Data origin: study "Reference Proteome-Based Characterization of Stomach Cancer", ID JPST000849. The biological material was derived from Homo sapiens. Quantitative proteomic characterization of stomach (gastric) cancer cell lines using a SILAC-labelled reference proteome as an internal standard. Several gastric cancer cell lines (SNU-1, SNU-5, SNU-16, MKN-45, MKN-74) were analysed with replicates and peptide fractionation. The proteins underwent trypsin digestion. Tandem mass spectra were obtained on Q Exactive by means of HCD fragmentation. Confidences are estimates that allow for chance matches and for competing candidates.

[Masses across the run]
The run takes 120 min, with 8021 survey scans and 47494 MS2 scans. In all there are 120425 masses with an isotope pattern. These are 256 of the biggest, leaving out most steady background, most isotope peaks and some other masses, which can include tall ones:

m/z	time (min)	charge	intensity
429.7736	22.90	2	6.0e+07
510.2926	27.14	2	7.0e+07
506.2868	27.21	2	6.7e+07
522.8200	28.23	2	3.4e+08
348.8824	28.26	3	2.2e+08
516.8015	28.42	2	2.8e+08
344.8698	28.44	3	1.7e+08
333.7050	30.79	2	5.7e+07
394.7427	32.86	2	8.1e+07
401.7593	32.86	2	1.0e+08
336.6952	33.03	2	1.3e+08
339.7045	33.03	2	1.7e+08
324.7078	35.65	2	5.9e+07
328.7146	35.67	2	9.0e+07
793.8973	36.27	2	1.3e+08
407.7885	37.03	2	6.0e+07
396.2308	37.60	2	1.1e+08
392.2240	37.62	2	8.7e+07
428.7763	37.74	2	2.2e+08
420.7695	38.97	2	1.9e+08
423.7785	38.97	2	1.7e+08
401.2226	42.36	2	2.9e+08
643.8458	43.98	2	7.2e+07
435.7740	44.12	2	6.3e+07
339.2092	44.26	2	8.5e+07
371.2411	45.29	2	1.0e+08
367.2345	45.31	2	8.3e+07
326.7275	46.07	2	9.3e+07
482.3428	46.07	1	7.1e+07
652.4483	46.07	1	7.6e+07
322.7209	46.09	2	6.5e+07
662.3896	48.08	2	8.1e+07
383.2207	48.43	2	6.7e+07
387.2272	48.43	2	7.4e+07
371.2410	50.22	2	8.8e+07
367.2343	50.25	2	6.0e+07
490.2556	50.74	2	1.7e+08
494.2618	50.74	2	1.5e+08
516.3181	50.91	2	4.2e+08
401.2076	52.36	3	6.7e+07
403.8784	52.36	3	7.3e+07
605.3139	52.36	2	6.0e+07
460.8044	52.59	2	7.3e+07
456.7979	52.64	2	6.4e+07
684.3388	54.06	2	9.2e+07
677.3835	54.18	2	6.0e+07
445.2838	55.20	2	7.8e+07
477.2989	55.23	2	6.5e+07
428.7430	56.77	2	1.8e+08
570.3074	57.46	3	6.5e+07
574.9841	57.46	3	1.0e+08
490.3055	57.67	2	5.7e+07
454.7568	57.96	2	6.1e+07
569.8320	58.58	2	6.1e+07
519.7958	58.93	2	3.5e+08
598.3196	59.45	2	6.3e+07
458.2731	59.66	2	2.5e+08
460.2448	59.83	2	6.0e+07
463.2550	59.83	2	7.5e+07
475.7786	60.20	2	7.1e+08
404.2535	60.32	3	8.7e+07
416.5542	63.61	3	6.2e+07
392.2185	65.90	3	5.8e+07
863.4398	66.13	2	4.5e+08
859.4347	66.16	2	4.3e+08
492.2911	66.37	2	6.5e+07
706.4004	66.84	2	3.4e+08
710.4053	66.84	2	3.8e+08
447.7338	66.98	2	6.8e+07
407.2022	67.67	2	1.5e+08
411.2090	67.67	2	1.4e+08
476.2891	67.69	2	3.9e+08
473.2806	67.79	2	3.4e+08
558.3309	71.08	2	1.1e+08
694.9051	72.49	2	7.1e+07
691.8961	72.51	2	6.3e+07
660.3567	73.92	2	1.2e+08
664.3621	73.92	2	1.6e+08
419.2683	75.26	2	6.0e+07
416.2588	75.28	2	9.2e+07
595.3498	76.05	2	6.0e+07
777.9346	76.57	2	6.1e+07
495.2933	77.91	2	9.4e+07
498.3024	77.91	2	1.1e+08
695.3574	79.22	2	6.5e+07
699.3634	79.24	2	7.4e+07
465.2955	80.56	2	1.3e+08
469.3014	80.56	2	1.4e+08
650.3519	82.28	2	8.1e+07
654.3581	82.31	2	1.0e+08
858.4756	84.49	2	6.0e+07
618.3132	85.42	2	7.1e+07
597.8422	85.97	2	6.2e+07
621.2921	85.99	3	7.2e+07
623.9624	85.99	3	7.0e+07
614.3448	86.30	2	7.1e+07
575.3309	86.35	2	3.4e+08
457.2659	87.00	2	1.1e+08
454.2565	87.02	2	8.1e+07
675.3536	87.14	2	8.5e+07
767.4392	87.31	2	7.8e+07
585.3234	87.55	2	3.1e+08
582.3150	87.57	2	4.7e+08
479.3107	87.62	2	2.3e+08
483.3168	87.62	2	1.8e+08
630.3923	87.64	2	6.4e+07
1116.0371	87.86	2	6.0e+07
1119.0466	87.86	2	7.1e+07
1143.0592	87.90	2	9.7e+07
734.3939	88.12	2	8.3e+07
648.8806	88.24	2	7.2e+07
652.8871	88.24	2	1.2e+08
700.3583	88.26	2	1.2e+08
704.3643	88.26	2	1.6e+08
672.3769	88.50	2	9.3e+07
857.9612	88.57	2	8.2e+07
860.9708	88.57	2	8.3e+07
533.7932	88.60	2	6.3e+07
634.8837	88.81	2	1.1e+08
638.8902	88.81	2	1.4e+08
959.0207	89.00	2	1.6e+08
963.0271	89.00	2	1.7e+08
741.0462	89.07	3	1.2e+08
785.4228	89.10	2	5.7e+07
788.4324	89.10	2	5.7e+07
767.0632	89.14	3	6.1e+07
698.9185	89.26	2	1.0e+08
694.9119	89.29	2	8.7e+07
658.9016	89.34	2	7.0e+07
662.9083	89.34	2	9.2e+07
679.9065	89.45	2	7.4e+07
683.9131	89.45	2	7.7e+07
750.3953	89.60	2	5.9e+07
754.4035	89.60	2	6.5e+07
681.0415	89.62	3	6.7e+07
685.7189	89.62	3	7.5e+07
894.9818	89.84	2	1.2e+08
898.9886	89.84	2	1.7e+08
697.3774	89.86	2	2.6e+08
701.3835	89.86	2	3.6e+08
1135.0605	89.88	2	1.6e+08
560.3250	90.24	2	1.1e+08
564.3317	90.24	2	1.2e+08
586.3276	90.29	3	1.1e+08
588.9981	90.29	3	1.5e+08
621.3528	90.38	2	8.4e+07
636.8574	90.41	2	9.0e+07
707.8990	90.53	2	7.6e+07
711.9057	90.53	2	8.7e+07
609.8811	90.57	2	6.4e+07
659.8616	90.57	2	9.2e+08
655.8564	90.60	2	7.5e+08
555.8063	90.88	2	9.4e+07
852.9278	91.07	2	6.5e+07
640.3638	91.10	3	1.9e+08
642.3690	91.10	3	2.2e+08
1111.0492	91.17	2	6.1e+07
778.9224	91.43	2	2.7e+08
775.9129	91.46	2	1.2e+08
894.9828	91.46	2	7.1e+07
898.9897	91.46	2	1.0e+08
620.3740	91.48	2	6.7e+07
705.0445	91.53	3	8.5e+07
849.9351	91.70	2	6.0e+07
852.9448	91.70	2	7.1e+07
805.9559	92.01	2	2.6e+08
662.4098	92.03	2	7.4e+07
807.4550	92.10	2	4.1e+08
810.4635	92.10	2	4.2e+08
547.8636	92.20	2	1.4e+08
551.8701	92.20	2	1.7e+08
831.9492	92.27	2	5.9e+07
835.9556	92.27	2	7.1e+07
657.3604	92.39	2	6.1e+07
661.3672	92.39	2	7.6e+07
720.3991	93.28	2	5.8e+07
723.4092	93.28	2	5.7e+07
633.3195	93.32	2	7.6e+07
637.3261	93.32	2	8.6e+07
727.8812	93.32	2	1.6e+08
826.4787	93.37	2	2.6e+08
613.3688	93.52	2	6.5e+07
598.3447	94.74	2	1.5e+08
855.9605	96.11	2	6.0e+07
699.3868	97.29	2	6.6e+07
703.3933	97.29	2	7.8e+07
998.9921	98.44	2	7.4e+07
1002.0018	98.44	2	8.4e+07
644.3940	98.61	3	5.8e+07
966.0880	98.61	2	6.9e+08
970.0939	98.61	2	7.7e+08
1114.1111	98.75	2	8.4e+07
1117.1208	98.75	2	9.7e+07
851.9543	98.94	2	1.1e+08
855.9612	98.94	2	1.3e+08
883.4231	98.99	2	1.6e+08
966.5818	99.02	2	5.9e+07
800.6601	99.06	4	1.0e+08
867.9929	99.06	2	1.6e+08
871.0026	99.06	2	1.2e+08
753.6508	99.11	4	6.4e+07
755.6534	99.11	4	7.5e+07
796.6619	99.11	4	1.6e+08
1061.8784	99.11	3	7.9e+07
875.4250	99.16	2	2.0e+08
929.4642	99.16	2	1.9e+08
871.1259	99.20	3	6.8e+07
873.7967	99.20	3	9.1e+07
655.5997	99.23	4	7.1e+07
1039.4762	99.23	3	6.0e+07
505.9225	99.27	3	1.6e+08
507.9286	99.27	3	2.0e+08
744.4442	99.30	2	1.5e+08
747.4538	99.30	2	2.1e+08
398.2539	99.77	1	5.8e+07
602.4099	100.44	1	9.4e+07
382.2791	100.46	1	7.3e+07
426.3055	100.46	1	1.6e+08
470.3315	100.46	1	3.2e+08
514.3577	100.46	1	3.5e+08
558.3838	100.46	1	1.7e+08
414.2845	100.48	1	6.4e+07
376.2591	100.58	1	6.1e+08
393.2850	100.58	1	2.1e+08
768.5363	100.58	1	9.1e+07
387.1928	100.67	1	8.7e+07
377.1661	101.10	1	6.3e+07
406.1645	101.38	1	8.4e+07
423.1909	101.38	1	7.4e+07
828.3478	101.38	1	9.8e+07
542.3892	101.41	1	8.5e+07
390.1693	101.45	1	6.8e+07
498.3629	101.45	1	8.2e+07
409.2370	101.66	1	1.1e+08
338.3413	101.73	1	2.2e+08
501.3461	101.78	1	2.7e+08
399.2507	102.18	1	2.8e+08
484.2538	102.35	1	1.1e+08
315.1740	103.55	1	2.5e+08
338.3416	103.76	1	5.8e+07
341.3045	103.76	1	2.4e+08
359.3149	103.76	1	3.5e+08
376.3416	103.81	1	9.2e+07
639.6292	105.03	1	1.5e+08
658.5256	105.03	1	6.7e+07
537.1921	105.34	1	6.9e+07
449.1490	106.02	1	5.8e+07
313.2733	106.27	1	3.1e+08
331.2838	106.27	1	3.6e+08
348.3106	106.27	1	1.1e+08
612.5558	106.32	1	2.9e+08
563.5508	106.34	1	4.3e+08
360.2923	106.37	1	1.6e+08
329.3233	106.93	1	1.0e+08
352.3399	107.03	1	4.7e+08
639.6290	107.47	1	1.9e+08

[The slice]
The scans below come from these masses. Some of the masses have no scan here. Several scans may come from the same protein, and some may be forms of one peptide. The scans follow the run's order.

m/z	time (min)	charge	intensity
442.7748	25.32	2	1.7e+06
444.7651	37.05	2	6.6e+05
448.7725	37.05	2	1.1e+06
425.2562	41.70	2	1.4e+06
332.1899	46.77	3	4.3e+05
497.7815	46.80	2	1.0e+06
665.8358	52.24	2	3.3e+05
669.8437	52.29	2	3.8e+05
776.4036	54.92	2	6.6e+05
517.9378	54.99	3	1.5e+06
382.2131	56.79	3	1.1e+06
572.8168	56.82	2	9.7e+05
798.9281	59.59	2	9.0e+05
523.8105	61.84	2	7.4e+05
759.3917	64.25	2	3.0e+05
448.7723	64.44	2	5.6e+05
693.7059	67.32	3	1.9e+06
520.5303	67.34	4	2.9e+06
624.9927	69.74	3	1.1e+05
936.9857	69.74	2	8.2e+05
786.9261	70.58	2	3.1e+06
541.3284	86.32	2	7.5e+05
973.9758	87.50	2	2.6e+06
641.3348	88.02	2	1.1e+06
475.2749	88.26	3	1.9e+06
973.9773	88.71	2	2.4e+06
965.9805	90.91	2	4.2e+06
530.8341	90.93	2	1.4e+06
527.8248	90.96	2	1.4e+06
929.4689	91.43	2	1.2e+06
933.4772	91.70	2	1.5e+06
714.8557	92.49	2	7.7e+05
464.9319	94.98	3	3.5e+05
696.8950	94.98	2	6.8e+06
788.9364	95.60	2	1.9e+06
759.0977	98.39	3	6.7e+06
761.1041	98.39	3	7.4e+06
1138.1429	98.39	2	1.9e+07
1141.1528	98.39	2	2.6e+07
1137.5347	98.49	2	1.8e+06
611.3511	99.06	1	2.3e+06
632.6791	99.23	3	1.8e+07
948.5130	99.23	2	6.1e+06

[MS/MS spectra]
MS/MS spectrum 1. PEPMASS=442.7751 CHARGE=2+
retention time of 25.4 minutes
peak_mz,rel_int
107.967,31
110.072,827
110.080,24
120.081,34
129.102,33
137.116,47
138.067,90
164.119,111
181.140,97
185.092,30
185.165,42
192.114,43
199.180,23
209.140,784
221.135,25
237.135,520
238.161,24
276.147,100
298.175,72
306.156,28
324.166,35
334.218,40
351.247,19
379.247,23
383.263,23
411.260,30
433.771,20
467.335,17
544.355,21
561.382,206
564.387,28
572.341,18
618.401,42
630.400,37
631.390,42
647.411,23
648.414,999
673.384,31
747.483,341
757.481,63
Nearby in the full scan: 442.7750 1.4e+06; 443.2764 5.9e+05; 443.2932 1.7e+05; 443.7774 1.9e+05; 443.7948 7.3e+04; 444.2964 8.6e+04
Call: HVSPLIGR[Label:13C(6)] (confidence 99%)
Fragment matches: 181.140 (y1), 238.161 (y2), 351.247 (y3), 561.382 (y5), 648.414 (y6), 747.483 (y7), 237.135 (b2), 324.166 (b3), 221.135 (y2-NH3), 334.218 (y3-NH3), 544.355 (y5-NH3), 630.400 (y6-H2O), 631.390 (y6-NH3), 306.156 (b3-H2O), 209.140 (a2), 433.771 (parent-H2O++), 185.092 (internal SP), 298.175 (internal SPL), 411.260 (internal SPLI), 110.072 (imm. H)

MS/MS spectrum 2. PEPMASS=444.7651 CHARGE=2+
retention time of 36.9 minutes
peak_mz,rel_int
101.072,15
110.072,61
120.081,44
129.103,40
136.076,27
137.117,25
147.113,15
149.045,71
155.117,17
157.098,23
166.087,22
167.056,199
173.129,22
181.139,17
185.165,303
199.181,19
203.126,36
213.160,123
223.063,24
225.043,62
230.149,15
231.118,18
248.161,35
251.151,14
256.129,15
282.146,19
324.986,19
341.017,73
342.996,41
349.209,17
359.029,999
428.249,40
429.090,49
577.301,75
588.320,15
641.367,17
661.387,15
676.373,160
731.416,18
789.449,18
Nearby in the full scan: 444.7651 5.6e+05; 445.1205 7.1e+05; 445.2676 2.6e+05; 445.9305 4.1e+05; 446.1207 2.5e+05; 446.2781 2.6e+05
Call: VIVMPTTK (confidence 99%)
Fragment matches: 147.113 (y1), 248.161 (y2), 349.209 (y3), 577.301 (y5), 676.373 (y6), 789.449 (y7), 213.160 (b2), 641.367 (b6), 129.103 (y1-H2O), 230.149 (y2-H2O), 428.249 (y4-H2O), 185.165 (a2)

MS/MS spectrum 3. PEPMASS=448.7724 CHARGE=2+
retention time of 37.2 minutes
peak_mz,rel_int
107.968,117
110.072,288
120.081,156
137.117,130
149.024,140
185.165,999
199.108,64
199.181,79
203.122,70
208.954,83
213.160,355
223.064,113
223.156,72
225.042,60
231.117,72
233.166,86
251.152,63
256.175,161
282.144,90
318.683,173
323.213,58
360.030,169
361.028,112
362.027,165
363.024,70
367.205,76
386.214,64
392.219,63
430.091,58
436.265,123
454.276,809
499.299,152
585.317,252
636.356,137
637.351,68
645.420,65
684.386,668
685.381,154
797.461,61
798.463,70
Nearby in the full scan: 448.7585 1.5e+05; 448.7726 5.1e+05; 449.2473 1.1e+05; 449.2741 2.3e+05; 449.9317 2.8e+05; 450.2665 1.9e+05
Against scan 2, this peptide measures about 8.01 Da heavier. Recurring here: scan 2's b2. Moved by the same mass: scan 2's y2 to 256.175, y5 to 585.317, y6 to 684.386.
Call: VIVMPTTK[Label:13C(6)15N(2)] (confidence 99%)
Fragment matches: 256.175 (y2), 454.276 (y4), 585.317 (y5), 684.386 (y6), 213.160 (b2), 137.117 (y1-H2O), 436.265 (y4-H2O), 185.165 (a2), 199.108 (internal PT), 203.122 (internal VM-CO), 231.117 (internal VM)

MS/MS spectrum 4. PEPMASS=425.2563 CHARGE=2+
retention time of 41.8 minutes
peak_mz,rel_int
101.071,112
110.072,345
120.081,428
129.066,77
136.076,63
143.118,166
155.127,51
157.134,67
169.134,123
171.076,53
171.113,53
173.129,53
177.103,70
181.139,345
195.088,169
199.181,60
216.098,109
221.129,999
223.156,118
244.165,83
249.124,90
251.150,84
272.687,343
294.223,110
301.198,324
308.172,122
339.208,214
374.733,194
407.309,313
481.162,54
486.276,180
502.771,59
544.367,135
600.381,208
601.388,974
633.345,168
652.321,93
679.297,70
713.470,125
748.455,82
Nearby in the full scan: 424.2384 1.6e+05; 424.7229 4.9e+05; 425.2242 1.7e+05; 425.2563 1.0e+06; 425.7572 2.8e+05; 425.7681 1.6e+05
Call: TFGHLLR[Label:13C(6)] (confidence 99%)
Fragment matches: 181.139 (y1), 294.223 (y2), 407.309 (y3), 544.367 (y4), 272.687 (y4++), 601.388 (y5), 301.198 (y5++), 748.455 (y6), 374.733 (y6++), 249.124 (b2), 221.129 (a2), 195.088 (internal GH), 223.156 (internal HL-CO), 251.150 (internal HL), 308.172 (internal GHL), 110.072 (imm. H), 120.081 (imm. F)

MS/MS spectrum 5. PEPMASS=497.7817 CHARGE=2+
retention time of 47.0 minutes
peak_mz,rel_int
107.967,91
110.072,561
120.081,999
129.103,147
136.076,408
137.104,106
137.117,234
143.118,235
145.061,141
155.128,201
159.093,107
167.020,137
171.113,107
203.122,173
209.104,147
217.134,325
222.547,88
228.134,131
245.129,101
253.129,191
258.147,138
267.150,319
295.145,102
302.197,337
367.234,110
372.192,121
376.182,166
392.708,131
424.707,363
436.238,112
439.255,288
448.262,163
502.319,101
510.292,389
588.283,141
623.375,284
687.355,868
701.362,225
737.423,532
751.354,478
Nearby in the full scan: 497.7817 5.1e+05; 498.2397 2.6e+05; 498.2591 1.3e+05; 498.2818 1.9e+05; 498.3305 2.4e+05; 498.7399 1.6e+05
Call: SGLNIAHFK[Label:13C(6)15N(2)] (confidence 99%)
Fragment matches: 155.128 (y1), 302.197 (y2), 439.255 (y3), 510.292 (y4), 623.375 (y5), 737.423 (y6), 145.061 (b2), 258.147 (b3), 372.192 (b4), 137.117 (y1-H2O), 110.072 (imm. H), 120.081 (imm. F)

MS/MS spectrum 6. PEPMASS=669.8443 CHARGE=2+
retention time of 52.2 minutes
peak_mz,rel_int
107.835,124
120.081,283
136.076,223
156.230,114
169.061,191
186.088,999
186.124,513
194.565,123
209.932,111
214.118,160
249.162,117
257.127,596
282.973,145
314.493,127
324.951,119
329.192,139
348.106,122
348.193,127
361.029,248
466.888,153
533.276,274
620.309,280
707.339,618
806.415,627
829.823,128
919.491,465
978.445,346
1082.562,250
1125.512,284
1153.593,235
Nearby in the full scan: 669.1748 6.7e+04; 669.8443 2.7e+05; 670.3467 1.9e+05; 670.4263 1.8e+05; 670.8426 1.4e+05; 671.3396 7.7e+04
Call: GQAYIVSSGFSSK[Label:13C(6)15N(2)] (confidence 99%)
Fragment matches: 329.192 (y3), 620.309 (y6), 707.339 (y7), 919.491 (y9), 1082.562 (y10), 1153.593 (y11), 186.088 (b2), 257.127 (b3), 533.276 (b5), 806.415 (b8), 169.061 (b2-NH3), 348.193 (internal AYI), 120.081 (imm. F), 136.076 (imm. Y)

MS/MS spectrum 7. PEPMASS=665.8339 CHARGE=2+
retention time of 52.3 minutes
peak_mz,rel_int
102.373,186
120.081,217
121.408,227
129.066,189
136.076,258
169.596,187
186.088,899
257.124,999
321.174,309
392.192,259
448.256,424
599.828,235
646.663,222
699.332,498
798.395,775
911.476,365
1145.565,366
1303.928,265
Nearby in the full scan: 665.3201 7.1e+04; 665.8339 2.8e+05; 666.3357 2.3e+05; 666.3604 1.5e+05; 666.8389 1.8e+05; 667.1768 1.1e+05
Against scan 6, the neutral mass is about 8.02 Da lighter. Recurring here: scan 6's b2 and b3. Shifted by that mass: that scan's y3 to 321.174, y7 to 699.332, y9 to 911.476, y11 to 1145.565.
Call: GQAYIVSSGFSSK (confidence 99%)
Fragment matches: 321.174 (y3), 699.332 (y7), 798.395 (y8), 911.476 (y9), 1145.565 (y11), 186.088 (b2), 257.124 (b3), 120.081 (imm. F), 136.076 (imm. Y)

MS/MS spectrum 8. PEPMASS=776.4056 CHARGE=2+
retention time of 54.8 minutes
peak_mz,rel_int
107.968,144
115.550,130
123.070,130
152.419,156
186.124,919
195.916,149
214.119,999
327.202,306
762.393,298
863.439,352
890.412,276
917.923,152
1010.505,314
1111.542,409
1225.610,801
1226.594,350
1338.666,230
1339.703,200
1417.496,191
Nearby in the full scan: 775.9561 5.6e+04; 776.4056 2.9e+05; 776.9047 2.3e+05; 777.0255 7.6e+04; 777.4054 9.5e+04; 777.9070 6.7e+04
Call: NVINTFTQTAHSGR[Label:13C(6)] (confidence 90%)
Fragment matches: 762.393 (y7), 863.439 (y8), 1010.505 (y9), 1111.542 (y10), 1225.610 (y11), 1338.666 (y12), 214.119 (b2), 327.202 (b3), 186.124 (a2)

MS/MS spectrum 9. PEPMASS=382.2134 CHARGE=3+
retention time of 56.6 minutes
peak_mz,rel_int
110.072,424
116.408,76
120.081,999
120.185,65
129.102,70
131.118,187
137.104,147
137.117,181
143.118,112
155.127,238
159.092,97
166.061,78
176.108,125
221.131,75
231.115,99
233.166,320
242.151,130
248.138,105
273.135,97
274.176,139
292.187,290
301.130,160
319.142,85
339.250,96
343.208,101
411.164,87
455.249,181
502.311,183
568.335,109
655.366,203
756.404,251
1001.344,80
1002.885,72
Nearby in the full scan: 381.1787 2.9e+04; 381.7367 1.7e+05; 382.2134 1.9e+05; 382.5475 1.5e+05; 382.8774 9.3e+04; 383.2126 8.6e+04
Call: IQFTSLYHK[Label:13C(6)15N(2)] (confidence 99%)
Fragment matches: 155.127 (y1), 292.187 (y2), 455.249 (y3), 568.335 (y4), 655.366 (y5), 242.151 (b2), 137.117 (y1-H2O), 274.176 (y2-H2O), 273.135 (internal YH-CO), 301.130 (internal YH), 110.072 (imm. H), 120.081 (imm. F)

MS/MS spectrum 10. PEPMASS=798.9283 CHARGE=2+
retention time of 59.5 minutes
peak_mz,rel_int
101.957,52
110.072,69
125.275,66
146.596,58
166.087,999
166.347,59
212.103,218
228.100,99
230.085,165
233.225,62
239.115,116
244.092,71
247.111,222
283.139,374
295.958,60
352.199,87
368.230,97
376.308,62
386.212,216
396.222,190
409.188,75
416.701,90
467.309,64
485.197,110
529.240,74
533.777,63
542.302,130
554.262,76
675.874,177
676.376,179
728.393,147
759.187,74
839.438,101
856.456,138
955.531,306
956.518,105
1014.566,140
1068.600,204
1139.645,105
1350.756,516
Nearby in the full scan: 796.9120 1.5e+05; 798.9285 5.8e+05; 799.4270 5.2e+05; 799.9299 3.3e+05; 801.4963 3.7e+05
Call: VM[Oxidation]PNAIVQSVGVSSGK[Label:13C(6)15N(2)] (confidence 99%)
Fragment matches: 386.212 (y4), 542.302 (y6), 728.393 (y8), 856.456 (y9), 955.531 (y10), 1068.600 (y11), 1139.645 (y12), 1350.756 (y14), 675.874 (y14++), 247.111 (b2), 529.240 (b5), 839.438 (y9-NH3), 283.139 (internal PNA), 396.222 (internal PNAI), 676.376 (y14++ M+1)

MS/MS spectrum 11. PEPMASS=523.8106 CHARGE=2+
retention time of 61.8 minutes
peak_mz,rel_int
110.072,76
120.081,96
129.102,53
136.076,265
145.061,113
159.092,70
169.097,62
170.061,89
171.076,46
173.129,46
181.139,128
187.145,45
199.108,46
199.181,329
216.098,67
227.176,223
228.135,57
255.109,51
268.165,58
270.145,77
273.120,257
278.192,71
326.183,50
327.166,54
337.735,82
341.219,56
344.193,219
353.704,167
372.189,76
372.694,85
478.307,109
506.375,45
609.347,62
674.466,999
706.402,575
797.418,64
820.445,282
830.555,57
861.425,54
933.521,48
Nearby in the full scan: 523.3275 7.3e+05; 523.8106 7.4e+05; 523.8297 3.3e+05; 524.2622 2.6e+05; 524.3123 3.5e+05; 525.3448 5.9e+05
Call: ILNPMTVPR[Label:13C(6)] (confidence 99%)
Fragment matches: 181.139 (y1), 278.192 (y2), 478.307 (y4), 609.347 (y5), 706.402 (y6), 353.704 (y6++), 820.445 (y7), 933.521 (y8), 227.176 (b2), 341.219 (b3), 199.181 (a2)

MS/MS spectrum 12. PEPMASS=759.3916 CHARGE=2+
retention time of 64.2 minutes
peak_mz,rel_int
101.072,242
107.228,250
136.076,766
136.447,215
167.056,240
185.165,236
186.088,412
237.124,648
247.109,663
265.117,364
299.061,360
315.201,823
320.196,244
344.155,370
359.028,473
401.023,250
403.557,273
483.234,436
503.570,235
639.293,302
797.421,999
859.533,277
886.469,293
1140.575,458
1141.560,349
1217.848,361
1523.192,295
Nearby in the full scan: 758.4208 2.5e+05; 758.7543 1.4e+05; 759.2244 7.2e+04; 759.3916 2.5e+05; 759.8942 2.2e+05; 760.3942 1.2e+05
Call: YTLSQQPWAQPAK (confidence 90%)
Fragment matches: 315.201 (y3), 797.421 (y7), 1140.575 (y10), 265.117 (b2), 247.109 (b2-H2O), 237.124 (a2), 344.155 (internal SQQ), 483.234 (internal QPWA), 101.072 (imm. Q), 136.076 (imm. Y)

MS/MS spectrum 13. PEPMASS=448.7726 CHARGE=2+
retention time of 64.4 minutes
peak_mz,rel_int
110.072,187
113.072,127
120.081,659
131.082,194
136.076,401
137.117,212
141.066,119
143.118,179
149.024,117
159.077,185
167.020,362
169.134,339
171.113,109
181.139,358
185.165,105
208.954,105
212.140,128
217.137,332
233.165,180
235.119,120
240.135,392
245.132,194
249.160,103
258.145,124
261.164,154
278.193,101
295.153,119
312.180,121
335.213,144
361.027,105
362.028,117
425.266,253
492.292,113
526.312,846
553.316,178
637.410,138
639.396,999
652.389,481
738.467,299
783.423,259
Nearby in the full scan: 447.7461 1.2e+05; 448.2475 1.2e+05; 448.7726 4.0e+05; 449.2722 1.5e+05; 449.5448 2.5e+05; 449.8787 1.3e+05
Call: GTVLTLMR[Label:13C(6)] (confidence 99%)
Fragment matches: 181.139 (y1), 312.180 (y2), 425.266 (y3), 526.312 (y4), 639.396 (y5), 738.467 (y6), 159.077 (b2), 258.145 (b3), 295.153 (y2-NH3), 141.066 (b2-H2O), 240.135 (b3-H2O), 131.082 (a2), 217.137 (internal LM-CO), 245.132 (internal LM)

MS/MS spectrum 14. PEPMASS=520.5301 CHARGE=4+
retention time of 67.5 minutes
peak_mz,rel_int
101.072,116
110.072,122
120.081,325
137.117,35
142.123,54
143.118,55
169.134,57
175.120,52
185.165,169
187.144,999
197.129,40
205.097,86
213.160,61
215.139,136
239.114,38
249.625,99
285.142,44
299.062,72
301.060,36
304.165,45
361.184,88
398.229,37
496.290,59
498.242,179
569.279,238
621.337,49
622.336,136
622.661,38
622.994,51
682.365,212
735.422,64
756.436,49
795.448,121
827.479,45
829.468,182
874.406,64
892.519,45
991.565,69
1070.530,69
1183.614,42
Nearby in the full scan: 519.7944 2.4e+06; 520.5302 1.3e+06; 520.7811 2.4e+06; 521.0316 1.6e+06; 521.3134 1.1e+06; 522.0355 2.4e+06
Call: TITGFQTHTTPVLLAHGER (confidence 99%)
Fragment matches: 175.120 (y1), 304.165 (y2), 361.184 (y3), 498.242 (y4), 249.625 (y4++), 569.279 (y5), 285.142 (y5++), 682.365 (y6), 795.448 (y7), 398.229 (y7++), 991.565 (y9), 496.290 (y9++), 622.336 (y17+++), 215.139 (b2), 197.129 (b2-H2O), 1070.530 (b10-H2O), 187.144 (a2), 185.165 (internal VL-CO), 205.097 (internal GF), 213.160 (internal VL), 239.114 (internal TH), 101.072 (imm. Q), 110.072 (imm. H), 120.081 (imm. F)

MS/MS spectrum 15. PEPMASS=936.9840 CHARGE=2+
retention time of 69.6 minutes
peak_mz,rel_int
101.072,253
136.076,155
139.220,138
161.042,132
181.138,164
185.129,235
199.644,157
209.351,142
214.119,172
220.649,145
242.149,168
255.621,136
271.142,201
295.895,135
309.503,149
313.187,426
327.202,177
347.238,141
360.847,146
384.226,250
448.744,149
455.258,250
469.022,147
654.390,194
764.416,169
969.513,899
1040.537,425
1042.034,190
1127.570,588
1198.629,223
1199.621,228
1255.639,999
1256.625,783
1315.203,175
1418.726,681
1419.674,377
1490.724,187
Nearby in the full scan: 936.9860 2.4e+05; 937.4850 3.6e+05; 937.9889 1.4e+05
Call: ALQAAYGASAPSMTSATLR[Label:13C(6)] (confidence 99%)
Fragment matches: 181.138 (y1), 654.390 (y6), 969.513 (y9), 1040.537 (y10), 1127.570 (y11), 1198.629 (y12), 1255.639 (y13), 1418.726 (y14), 185.129 (b2), 313.187 (b3), 384.226 (b4), 455.258 (b5), 242.149 (internal LQ), 271.142 (internal QAA), 101.072 (imm. Q), 136.076 (imm. Y)

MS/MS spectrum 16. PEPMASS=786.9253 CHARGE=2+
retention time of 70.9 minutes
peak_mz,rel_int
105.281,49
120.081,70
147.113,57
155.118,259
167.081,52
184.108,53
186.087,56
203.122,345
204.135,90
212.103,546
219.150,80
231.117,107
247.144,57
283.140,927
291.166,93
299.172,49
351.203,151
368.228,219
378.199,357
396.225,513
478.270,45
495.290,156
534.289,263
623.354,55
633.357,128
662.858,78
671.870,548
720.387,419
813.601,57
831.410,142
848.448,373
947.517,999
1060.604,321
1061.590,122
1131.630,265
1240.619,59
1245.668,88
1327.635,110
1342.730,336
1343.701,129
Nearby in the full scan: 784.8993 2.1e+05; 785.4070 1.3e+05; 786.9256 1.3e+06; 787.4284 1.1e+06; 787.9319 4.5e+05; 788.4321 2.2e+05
Call: VMPNAIVQSVGVSSGK (confidence 99%)
Fragment matches: 147.113 (y1), 204.135 (y2), 291.166 (y3), 378.199 (y4), 534.289 (y6), 633.357 (y7), 720.387 (y8), 848.448 (y9), 947.517 (y10), 1060.604 (y11), 1131.630 (y12), 1245.668 (y13), 1342.730 (y14), 671.870 (y14++), 231.117 (b2), 662.858 (y14-H2O++), 203.122 (a2), 184.108 (internal PN-CO), 186.087 (internal NA), 212.103 (internal PN), 283.140 (internal PNA), 299.172 (internal NAI), 396.225 (internal PNAI), 495.290 (internal PNAIV), 623.354 (internal PNAIVQ)

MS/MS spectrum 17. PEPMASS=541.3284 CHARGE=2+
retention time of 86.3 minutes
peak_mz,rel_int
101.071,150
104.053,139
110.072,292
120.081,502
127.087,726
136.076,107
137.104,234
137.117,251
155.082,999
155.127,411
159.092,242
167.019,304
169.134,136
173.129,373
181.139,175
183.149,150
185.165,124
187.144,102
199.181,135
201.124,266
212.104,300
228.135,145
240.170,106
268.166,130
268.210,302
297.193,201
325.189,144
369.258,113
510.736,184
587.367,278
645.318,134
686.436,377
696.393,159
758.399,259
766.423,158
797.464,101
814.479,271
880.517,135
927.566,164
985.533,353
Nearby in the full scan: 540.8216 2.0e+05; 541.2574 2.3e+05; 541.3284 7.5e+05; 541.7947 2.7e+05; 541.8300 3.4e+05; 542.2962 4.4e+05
Call: GPLQVAFTIK[Label:13C(6)15N(2)] (confidence 99%)
Fragment matches: 155.127 (y1), 268.210 (y2), 369.258 (y3), 587.367 (y5), 686.436 (y6), 814.479 (y7), 927.566 (y8), 155.082 (b2), 268.166 (b3), 137.117 (y1-H2O), 797.464 (y7-NH3), 127.087 (a2), 240.170 (a3), 228.135 (internal QV), 101.071 (imm. Q), 120.081 (imm. F)

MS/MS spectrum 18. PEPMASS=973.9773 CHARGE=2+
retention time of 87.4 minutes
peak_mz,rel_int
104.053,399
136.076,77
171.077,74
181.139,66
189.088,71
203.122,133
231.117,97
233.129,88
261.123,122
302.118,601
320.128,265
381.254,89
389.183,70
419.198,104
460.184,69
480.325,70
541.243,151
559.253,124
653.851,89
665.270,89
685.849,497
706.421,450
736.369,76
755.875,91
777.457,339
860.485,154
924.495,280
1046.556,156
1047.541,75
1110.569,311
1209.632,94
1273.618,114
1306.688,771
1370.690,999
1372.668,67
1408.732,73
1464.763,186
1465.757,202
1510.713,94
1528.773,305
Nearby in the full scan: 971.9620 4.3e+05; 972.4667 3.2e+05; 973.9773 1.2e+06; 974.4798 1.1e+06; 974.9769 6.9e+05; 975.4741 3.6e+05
Call: STMVGTPYWM[Oxidation]APEVVTR[Label:13C(6)] (confidence 99%)
Fragment matches: 181.139 (y1), 381.254 (y3), 480.325 (y4), 706.421 (y6), 777.457 (y7), 924.495 (y8), 1110.569 (y9), 1370.690 (y11), 685.849 (y11++), 736.369 (y12++), 1528.773 (y13), 189.088 (b2), 320.128 (b3), 419.198 (b4), 1209.632 (y10-CH4SO), 1306.688 (y11-CH4SO), 653.851 (y11-CH4SO++), 1464.763 (y13-CH4SO), 755.875 (y13-H2O++), 171.077 (b2-H2O), 302.118 (b3-H2O), 559.253 (b6-H2O), 203.122 (internal MV-CO), 231.117 (internal MV), 233.129 (internal PY-CO), 261.123 (internal PY), 104.053 (imm. M), 136.076 (imm. Y), 1465.757 (y13-CH4SO M+1)

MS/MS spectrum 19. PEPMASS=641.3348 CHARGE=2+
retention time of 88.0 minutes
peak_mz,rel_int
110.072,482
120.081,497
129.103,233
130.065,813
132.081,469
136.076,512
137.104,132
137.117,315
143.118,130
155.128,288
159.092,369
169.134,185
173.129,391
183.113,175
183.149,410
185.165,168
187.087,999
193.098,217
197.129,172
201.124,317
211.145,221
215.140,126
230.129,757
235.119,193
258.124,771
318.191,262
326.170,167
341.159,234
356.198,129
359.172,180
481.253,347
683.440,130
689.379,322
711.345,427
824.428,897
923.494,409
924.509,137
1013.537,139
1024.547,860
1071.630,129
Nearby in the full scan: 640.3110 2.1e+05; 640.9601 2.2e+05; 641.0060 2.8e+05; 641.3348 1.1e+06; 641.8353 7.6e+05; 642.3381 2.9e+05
Call: AWTVLTEYYK[Label:13C(6)15N(2)] (confidence 99%)
Fragment matches: 155.128 (y1), 318.191 (y2), 481.253 (y3), 711.345 (y5), 824.428 (y6), 923.494 (y7), 1024.547 (y8), 258.124 (b2), 359.172 (b3), 137.117 (y1-H2O), 341.159 (b3-H2O), 230.129 (a2), 173.129 (internal TV-CO), 183.113 (internal TV-H2O), 197.129 (internal LT-H2O), 201.124 (internal TV), 215.140 (internal LT), 136.076 (imm. Y), 159.092 (imm. W)

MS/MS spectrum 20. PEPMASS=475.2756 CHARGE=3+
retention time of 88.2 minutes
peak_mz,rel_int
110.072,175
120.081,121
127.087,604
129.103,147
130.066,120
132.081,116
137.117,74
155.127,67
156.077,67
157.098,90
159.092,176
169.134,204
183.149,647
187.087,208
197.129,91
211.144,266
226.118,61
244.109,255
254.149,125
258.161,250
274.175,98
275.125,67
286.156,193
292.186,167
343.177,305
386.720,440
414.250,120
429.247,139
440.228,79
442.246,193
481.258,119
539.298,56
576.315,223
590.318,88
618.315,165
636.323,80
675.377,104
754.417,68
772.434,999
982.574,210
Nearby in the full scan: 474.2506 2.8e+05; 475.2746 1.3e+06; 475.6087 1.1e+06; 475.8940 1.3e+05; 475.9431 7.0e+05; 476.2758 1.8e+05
Call: VWGVPIPVFHHK[Label:13C(6)15N(2)] (confidence 99%)
Fragment matches: 155.127 (y1), 292.186 (y2), 429.247 (y3), 576.315 (y4), 675.377 (y5), 772.434 (y6), 386.720 (y6++), 982.574 (y8), 286.156 (b2), 343.177 (b3), 442.246 (b4), 539.298 (b5), 137.117 (y1-H2O), 274.175 (y2-H2O), 258.161 (a2), 414.250 (a4), 129.103 (internal GV-CO), 157.098 (internal GV), 169.134 (internal VP-CO), 183.149 (internal PI-CO), 197.129 (internal VP), 211.144 (internal PI), 244.109 (internal WG), 254.149 (internal GVP), 275.125 (internal HH), 440.228 (internal WGVP), 481.258 (internal PVFH), 618.315 (internal PVFHH), 110.072 (imm. H), 120.081 (imm. F), 159.092 (imm. W)

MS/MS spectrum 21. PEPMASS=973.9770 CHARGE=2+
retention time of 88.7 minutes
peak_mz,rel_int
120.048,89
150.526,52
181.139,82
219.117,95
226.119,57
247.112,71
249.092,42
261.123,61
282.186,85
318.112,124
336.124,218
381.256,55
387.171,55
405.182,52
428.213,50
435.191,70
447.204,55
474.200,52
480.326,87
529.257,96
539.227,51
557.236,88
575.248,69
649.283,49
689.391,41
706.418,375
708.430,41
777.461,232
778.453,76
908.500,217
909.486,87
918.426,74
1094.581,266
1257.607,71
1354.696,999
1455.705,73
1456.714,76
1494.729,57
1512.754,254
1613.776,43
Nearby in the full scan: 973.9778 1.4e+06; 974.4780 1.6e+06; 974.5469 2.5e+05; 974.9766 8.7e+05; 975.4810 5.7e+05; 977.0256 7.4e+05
The same precursor as scan 18. A modification may sit on another residue here, which would move the fragments between the two sites. Shared peaks include that scan's y1, y3, y4, y6 and y7.
Call: STM[Oxidation]VGTPYWMAPEVVTR[Label:13C(6)] (confidence 99%)
Fragment matches: 181.139 (y1), 282.186 (y2), 381.256 (y3), 480.326 (y4), 706.418 (y6), 777.461 (y7), 908.500 (y8), 1094.581 (y9), 1354.696 (y11), 1512.754 (y13), 336.124 (b3), 435.191 (b4), 689.391 (y6-NH3), 318.112 (b3-H2O), 428.213 (b5-CH4SO), 474.200 (b5-H2O), 575.248 (b6-H2O), 219.117 (internal M[Oxidation]V-CO), 247.112 (internal M[Oxidation]V), 249.092 (internal TM[Oxidation]), 261.123 (internal PY), 405.182 (internal TM[Oxidation]VG), 447.204 (internal PYW), 649.283 (internal PYWMA)

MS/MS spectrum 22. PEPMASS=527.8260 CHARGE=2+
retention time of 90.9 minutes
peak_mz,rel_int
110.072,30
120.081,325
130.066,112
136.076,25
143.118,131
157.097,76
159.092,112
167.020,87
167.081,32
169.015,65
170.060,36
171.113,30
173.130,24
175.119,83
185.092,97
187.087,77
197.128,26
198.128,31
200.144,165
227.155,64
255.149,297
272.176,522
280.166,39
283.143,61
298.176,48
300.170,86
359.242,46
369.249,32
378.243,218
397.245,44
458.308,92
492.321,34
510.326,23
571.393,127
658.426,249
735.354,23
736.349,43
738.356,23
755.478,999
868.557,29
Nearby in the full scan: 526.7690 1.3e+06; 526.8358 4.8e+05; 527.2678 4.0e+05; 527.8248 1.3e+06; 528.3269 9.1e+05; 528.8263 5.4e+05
Call: WLPSLVLAR (confidence 99%)
Fragment matches: 175.119 (y1), 359.242 (y3), 458.308 (y4), 571.393 (y5), 658.426 (y6), 755.478 (y7), 378.243 (y7++), 868.557 (y8), 300.170 (b2), 272.176 (a2), 157.097 (internal PS-CO), 167.081 (internal PS-H2O), 185.092 (internal PS), 280.166 (internal LPS-H2O), 298.176 (internal LPS), 397.245 (internal PSLV), 510.326 (internal PSLVL), 159.092 (imm. W)

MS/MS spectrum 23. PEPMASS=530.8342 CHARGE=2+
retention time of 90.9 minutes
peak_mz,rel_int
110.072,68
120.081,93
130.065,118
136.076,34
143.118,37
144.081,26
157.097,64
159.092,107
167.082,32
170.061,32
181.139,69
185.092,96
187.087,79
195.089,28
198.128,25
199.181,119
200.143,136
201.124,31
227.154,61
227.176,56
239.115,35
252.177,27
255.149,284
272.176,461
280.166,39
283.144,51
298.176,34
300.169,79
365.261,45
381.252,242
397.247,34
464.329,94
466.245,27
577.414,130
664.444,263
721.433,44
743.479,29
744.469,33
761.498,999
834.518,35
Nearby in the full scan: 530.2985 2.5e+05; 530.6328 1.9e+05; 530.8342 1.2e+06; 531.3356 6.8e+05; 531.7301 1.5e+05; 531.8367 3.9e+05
Compared with scan 22, the neutral mass is about 6.02 Da heavier. Shared peaks include scan 22's b2. Moved by the same mass: that scan's y1 to 181.139, y3 to 365.261, y4 to 464.329, y5 to 577.414, y6 to 664.444.
Call: WLPSLVLAR[Label:13C(6)] (confidence 99%)
Fragment matches: 181.139 (y1), 252.177 (y2), 365.261 (y3), 464.329 (y4), 577.414 (y5), 664.444 (y6), 761.498 (y7), 381.252 (y7++), 300.169 (b2), 744.469 (y7-NH3), 466.245 (b4-H2O), 272.176 (a2), 157.097 (internal PS-CO), 167.082 (internal PS-H2O), 185.092 (internal PS), 201.124 (internal SL), 280.166 (internal LPS-H2O), 298.176 (internal LPS), 397.247 (internal PSLV), 159.092 (imm. W)

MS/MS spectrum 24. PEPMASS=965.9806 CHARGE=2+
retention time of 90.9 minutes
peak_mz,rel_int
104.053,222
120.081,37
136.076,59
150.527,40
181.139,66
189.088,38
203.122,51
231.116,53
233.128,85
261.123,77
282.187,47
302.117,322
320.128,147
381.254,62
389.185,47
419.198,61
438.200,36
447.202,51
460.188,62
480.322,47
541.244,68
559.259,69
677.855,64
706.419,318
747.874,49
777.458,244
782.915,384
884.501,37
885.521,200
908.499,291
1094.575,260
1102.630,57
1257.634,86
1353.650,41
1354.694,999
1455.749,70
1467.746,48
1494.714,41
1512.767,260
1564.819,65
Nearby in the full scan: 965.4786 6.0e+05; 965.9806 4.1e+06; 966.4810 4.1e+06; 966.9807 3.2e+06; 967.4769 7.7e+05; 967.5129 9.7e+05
Compared with scan 21, this peptide measures about 15.99 Da lighter. Recurring here: that scan's y3, y4, y6, y7, y8, y9, y11 and y13. Moved by the same mass: that scan's b3 to 320.128, b4 to 419.198.
Call: STMVGTPYWMAPEVVTR[Label:13C(6)] (confidence 99%)
Fragment matches: 181.139 (y1), 282.187 (y2), 381.254 (y3), 480.322 (y4), 706.419 (y6), 777.458 (y7), 908.499 (y8), 1094.575 (y9), 1257.634 (y10), 1354.694 (y11), 677.855 (y11++), 1455.749 (y12), 1512.767 (y13), 189.088 (b2), 320.128 (b3), 419.198 (b4), 747.874 (y13-H2O++), 302.117 (b3-H2O), 559.259 (b6-H2O), 203.122 (internal MV-CO), 231.116 (internal MV), 233.128 (internal PY-CO), 261.123 (internal PY), 389.185 (internal TMVG), 447.202 (internal PYW), 104.053 (imm. M), 136.076 (imm. Y)

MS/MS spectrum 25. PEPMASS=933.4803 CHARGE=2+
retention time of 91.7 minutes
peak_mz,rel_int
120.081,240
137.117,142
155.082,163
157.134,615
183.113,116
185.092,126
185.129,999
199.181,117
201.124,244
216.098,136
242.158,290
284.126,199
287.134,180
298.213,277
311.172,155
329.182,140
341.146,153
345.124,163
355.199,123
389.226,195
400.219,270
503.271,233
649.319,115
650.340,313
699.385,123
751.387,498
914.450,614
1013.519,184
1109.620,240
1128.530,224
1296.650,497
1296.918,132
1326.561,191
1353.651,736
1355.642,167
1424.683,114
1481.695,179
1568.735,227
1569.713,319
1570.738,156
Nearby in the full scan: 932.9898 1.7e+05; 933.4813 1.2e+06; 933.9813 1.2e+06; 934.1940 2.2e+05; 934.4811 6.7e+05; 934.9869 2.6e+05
Call: ALLSGAGPADVYTFNFSK[Label:13C(6)15N(2)] (confidence 99%)
Fragment matches: 242.158 (y2), 389.226 (y3), 503.271 (y4), 650.340 (y5), 751.387 (y6), 914.450 (y7), 1013.519 (y8), 1128.530 (y9), 1296.650 (y11), 1353.651 (y12), 1424.683 (y13), 1481.695 (y14), 1568.735 (y15), 185.129 (b2), 298.213 (b3), 137.117 (y1-H2O), 157.134 (a2), 155.082 (internal GP), 183.113 (internal LS-H2O), 201.124 (internal LS), 216.098 (internal SGA), 284.126 (internal PAD), 329.182 (internal LSGA), 341.146 (internal GPAD), 120.081 (imm. F)

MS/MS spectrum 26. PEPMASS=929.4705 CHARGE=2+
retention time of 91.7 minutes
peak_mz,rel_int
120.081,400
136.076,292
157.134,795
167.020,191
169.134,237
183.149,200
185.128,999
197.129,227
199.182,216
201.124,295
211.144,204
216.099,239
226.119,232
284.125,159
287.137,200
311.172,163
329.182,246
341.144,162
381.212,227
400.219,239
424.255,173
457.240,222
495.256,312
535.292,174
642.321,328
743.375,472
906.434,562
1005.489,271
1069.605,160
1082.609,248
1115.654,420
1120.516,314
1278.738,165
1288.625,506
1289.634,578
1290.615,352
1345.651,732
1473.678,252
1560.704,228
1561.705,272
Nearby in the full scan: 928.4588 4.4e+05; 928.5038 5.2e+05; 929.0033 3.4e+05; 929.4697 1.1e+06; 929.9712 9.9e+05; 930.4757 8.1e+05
Against scan 25, the neutral mass is about 8.02 Da lighter. The peaks in common include scan 25's b2. Moved by the same mass: that scan's y3 to 381.212, y4 to 495.256, y5 to 642.321, y6 to 743.375, y7 to 906.434.
Call: ALLSGAGPADVYTFNFSK (confidence 99%)
Fragment matches: 381.212 (y3), 495.256 (y4), 642.321 (y5), 743.375 (y6), 906.434 (y7), 1005.489 (y8), 1120.516 (y9), 1288.625 (y11), 1345.651 (y12), 1473.678 (y14), 1560.704 (y15), 185.128 (b2), 424.255 (b5-H2O), 157.134 (a2), 201.124 (internal LS), 216.099 (internal SGA), 226.119 (internal AGP), 284.125 (internal PAD), 329.182 (internal LSGA), 341.144 (internal GPAD), 120.081 (imm. F), 136.076 (imm. Y), 1289.634 (y11 M+1), 1561.705 (y15 M+1)

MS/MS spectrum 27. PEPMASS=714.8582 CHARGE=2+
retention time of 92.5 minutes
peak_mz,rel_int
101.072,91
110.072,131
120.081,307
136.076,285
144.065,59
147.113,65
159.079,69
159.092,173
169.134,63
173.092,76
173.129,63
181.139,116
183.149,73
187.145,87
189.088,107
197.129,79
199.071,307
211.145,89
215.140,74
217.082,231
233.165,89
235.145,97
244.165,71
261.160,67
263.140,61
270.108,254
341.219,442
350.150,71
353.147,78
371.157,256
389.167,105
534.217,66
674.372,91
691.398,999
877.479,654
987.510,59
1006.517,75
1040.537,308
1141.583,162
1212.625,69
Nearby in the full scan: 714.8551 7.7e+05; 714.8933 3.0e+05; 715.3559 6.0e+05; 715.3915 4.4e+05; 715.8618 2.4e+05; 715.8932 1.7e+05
Call: DTATYWPLNWR[Label:13C(6)] (confidence 90%)
Fragment matches: 181.139 (y1), 691.398 (y5), 877.479 (y6), 1040.537 (y7), 1141.583 (y8), 1212.625 (y9), 217.082 (b2), 389.167 (b4), 674.372 (y5-NH3), 199.071 (b2-H2O), 270.108 (b3-H2O), 371.157 (b4-H2O), 534.217 (b5-H2O), 189.088 (a2), 173.092 (internal TA), 183.149 (internal PL-CO), 211.145 (internal PL), 350.150 (internal YW), 136.076 (imm. Y), 159.092 (imm. W)

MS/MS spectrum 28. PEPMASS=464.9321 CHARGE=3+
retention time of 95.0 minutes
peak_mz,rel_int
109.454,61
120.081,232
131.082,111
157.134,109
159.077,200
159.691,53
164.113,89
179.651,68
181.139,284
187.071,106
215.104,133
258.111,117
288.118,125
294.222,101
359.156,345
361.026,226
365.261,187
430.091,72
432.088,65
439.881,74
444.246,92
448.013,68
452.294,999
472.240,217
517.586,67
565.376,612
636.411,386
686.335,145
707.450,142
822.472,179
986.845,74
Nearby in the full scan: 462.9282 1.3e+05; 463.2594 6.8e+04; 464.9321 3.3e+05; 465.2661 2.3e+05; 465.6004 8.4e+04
Call: TGEAIVDAALSALR[Label:13C(6)] (confidence 99%)
Fragment matches: 181.139 (y1), 294.222 (y2), 365.261 (y3), 452.294 (y4), 565.376 (y5), 636.411 (y6), 707.450 (y7), 822.472 (y8), 159.077 (b2), 288.118 (b3), 359.156 (b4), 472.240 (b5), 686.335 (b7), 164.113 (y1-NH3), 131.082 (a2), 444.246 (a5), 187.071 (internal GE), 215.104 (internal VD)

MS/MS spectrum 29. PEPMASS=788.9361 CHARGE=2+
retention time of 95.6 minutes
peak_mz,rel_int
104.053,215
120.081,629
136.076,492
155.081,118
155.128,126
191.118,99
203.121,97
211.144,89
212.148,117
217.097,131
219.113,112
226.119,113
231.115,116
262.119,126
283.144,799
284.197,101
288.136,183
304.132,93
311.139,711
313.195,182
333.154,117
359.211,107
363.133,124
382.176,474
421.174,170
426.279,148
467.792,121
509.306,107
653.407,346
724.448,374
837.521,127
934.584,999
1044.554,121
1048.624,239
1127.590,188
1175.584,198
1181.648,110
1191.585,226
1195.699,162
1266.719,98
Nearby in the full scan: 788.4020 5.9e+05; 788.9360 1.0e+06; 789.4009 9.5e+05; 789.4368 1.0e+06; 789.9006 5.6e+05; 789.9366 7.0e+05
Call: FYAFNPLAGGLLTGK[Label:13C(6)15N(2)] (confidence 99%)
Fragment matches: 155.128 (y1), 212.148 (y2), 313.195 (y3), 426.279 (y4), 653.407 (y7), 724.448 (y8), 837.521 (y9), 934.584 (y10), 467.792 (y10++), 1048.624 (y11), 1195.699 (y12), 1266.719 (y13), 311.139 (b2), 382.176 (b3), 283.144 (a2), 191.118 (internal AF-CO), 211.144 (internal PL), 219.113 (internal AF), 262.119 (internal FN), 284.197 (internal GLL), 333.154 (internal AFN), 509.306 (internal PLAGGL), 120.081 (imm. F), 136.076 (imm. Y)

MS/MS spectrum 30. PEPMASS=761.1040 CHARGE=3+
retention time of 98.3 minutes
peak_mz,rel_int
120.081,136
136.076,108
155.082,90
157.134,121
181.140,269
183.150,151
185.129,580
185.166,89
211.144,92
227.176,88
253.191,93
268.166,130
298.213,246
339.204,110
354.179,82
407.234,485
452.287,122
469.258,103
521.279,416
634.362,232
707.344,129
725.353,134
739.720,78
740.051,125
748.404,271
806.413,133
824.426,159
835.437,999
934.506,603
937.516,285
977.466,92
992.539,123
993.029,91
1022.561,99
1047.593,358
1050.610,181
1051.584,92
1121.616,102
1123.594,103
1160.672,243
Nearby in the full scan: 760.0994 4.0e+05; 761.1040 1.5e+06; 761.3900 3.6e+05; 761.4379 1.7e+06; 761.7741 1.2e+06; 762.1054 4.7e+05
Call: IAIPGLAGAGNSVLLVSNLNPER[Label:13C(6)] (confidence 99%)
Fragment matches: 181.140 (y1), 407.234 (y3), 521.279 (y4), 634.362 (y5), 748.404 (y6), 835.437 (y7), 934.506 (y8), 1047.593 (y9), 1160.672 (y10), 185.129 (b2), 298.213 (b3), 452.287 (b5), 1022.561 (b12), 157.134 (a2), 155.082 (internal PG), 183.150 (internal IP-CO), 211.144 (internal IP), 227.176 (internal LL), 268.166 (internal IPG), 339.204 (internal AIPG)

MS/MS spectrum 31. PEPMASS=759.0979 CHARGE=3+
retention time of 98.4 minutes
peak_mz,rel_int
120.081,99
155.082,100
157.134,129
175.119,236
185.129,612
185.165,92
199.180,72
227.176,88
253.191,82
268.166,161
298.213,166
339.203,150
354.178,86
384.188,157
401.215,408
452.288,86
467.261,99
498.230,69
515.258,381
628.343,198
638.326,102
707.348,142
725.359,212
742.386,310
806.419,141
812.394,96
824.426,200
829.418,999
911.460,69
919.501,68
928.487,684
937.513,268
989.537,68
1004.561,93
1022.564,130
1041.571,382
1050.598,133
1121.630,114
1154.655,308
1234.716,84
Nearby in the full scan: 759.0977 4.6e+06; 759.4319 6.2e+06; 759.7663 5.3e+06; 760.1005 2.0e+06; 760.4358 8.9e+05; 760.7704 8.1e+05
Relative to scan 30, the neutral mass is about 6.02 Da lighter. The peaks in common include scan 30's b2, b3, b5 and b12. Shifted by that mass: scan 30's y1 to 175.119, y3 to 401.215, y4 to 515.258, y5 to 628.343, y6 to 742.386.
Call: IAIPGLAGAGNSVLLVSNLNPER (confidence 99%)
Fragment matches: 175.119 (y1), 401.215 (y3), 515.258 (y4), 628.343 (y5), 742.386 (y6), 829.418 (y7), 928.487 (y8), 1041.571 (y9), 1154.655 (y10), 989.537 (y20++), 185.129 (b2), 298.213 (b3), 452.288 (b5), 1022.564 (b12), 1121.630 (b13), 1234.716 (b14), 384.188 (y3-NH3), 498.230 (y4-NH3), 725.359 (y6-NH3), 812.394 (y7-NH3), 911.460 (y8-NH3), 1004.561 (b12-H2O), 157.134 (a2), 155.082 (internal PG), 199.180 (internal LL-CO), 227.176 (internal LL), 268.166 (internal IPG), 339.203 (internal AIPG), 467.261 (internal PGLAGA)

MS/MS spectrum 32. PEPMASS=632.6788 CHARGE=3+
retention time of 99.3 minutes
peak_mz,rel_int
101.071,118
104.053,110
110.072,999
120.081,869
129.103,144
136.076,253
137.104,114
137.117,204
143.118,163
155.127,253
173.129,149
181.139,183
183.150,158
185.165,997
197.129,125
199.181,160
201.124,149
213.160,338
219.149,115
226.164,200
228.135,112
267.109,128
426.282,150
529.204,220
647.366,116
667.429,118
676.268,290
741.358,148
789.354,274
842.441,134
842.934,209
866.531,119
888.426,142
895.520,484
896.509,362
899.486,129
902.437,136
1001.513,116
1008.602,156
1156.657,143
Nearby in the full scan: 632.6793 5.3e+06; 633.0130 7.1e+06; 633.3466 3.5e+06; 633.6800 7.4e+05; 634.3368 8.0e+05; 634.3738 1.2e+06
Call: VLDFEHFLPMLQTVAK[Label:13C(6)15N(2)] (confidence 99%)
Fragment matches: 155.127 (y1), 226.164 (y2), 426.282 (y4), 667.429 (y6), 895.520 (y8), 1008.602 (y9), 842.441 (y14++), 213.160 (b2), 741.358 (b6), 888.426 (b7), 1001.513 (b8), 137.117 (y1-H2O), 185.165 (a2), 173.129 (internal TV-CO), 201.124 (internal TV), 267.109 (internal EH), 529.204 (internal DFEH), 101.071 (imm. Q), 104.053 (imm. M), 110.072 (imm. H), 120.081 (imm. F)

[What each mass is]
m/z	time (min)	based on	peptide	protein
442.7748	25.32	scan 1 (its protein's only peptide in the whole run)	HVSPLIGR[Label:13C(6)]	SFXN1 (rests on one peptide)
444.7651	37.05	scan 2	VIVMPTTK	IARS2
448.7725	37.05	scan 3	VIVMPTTK[Label:13C(6)15N(2)]	IARS2
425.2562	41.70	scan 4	TFGHLLR[Label:13C(6)]	PSMD2
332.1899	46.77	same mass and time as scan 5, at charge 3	SGLNIAHFK[Label:13C(6)15N(2)]	CYP51A1
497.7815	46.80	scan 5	SGLNIAHFK[Label:13C(6)15N(2)]	CYP51A1
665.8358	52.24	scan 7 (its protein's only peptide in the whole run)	GQAYIVSSGFSSK	THAP12 (rests on one peptide)
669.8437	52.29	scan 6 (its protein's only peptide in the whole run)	GQAYIVSSGFSSK[Label:13C(6)15N(2)]	THAP12 (rests on one peptide)
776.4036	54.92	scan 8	NVINTFTQTAHSGR[Label:13C(6)]	FDXR
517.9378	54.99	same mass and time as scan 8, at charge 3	NVINTFTQTAHSGR[Label:13C(6)]	FDXR
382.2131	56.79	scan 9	IQFTSLYHK[Label:13C(6)15N(2)]	FOXK1
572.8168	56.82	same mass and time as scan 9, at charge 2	IQFTSLYHK[Label:13C(6)15N(2)]	FOXK1
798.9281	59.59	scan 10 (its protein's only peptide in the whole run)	VM[Oxidation]PNAIVQSVGVSSGK[Label:13C(6)15N(2)]	AIFM1 (rests on one peptide)
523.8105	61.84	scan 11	ILNPMTVPR[Label:13C(6)]	COG3
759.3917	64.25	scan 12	YTLSQQPWAQPAK	COG3
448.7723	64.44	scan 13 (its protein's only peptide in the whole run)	GTVLTLMR[Label:13C(6)]	SLC25A20 (rests on one peptide)
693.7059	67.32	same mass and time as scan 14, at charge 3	TITGFQTHTTPVLLAHGER	PSMD2
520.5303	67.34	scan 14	TITGFQTHTTPVLLAHGER	PSMD2
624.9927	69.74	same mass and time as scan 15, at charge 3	ALQAAYGASAPSMTSATLR[Label:13C(6)]	AKR7A3
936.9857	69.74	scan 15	ALQAAYGASAPSMTSATLR[Label:13C(6)]	AKR7A3
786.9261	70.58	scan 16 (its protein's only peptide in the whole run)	VMPNAIVQSVGVSSGK	AIFM1 (rests on one peptide)
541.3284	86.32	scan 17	GPLQVAFTIK[Label:13C(6)15N(2)]	FDXR
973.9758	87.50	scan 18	STMVGTPYWM[Oxidation]APEVVTR[Label:13C(6)]	PAK2 (or a close relative)
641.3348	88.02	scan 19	AWTVLTEYYK[Label:13C(6)15N(2)]	PAPSS1
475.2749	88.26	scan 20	VWGVPIPVFHHK[Label:13C(6)15N(2)]	IARS2
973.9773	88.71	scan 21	STM[Oxidation]VGTPYWMAPEVVTR[Label:13C(6)]	PAK2 (or a close relative)
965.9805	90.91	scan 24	STMVGTPYWMAPEVVTR[Label:13C(6)]	PAK2 (or a close relative)
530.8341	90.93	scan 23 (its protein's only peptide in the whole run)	WLPSLVLAR[Label:13C(6)]	SLC29A1 (rests on one peptide)
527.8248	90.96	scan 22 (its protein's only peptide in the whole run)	WLPSLVLAR	SLC29A1 (rests on one peptide)
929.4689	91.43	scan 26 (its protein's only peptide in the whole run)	ALLSGAGPADVYTFNFSK	XRCC4 (rests on one peptide)
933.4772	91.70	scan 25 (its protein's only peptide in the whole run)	ALLSGAGPADVYTFNFSK[Label:13C(6)15N(2)]	XRCC4 (rests on one peptide)
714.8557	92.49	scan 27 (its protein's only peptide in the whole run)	DTATYWPLNWR[Label:13C(6)]	UBR7 (rests on one peptide)
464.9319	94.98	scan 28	TGEAIVDAALSALR[Label:13C(6)]	PDIA6
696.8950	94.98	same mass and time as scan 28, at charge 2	TGEAIVDAALSALR[Label:13C(6)]	PDIA6
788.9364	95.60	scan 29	FYAFNPLAGGLLTGK[Label:13C(6)15N(2)]	AKR7A3
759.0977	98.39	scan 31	IAIPGLAGAGNSVLLVSNLNPER	PTBP1
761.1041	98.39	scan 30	IAIPGLAGAGNSVLLVSNLNPER[Label:13C(6)]	PTBP1
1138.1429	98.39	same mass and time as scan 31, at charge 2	IAIPGLAGAGNSVLLVSNLNPER	PTBP1
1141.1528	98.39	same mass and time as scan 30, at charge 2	IAIPGLAGAGNSVLLVSNLNPER[Label:13C(6)]	PTBP1
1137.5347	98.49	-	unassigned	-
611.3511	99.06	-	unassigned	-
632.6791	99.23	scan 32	VLDFEHFLPMLQTVAK[Label:13C(6)15N(2)]	MYL6
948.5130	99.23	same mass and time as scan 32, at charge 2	VLDFEHFLPMLQTVAK[Label:13C(6)15N(2)]	MYL6

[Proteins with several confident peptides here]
- Scans 2, 3 and 20: 2 peptides of Isoleucine--tRNA ligase, mitochondrial (IARS2, Q9NSE4). These scans cover residues 527-538 and 977-984 of its 1012 residues.
- Scans 4 and 14: 2 peptides of 26S proteasome non-ATPase regulatory subunit 2 (PSMD2, Q13200). These scans cover residues 674-680 and 861-879 of its 908 residues.
- Scans 8 and 17: 2 peptides of NADPH:adrenodoxin oxidoreductase, mitochondrial (FDXR, P22570). These scans cover residues 91-104 and 230-239 of its 491 residues.
- Scans 11 and 12: 2 peptides of Conserved oligomeric Golgi complex subunit 3 (COG3, Q96JB2). These scans cover residues 649-657 and 733-745 of its 828 residues.
- Scans 15 and 29: 2 peptides of Aldo-keto reductase family 7 member A3 (AKR7A3, O95154). These scans cover residues 194-208 and 251-269 of its 331 residues.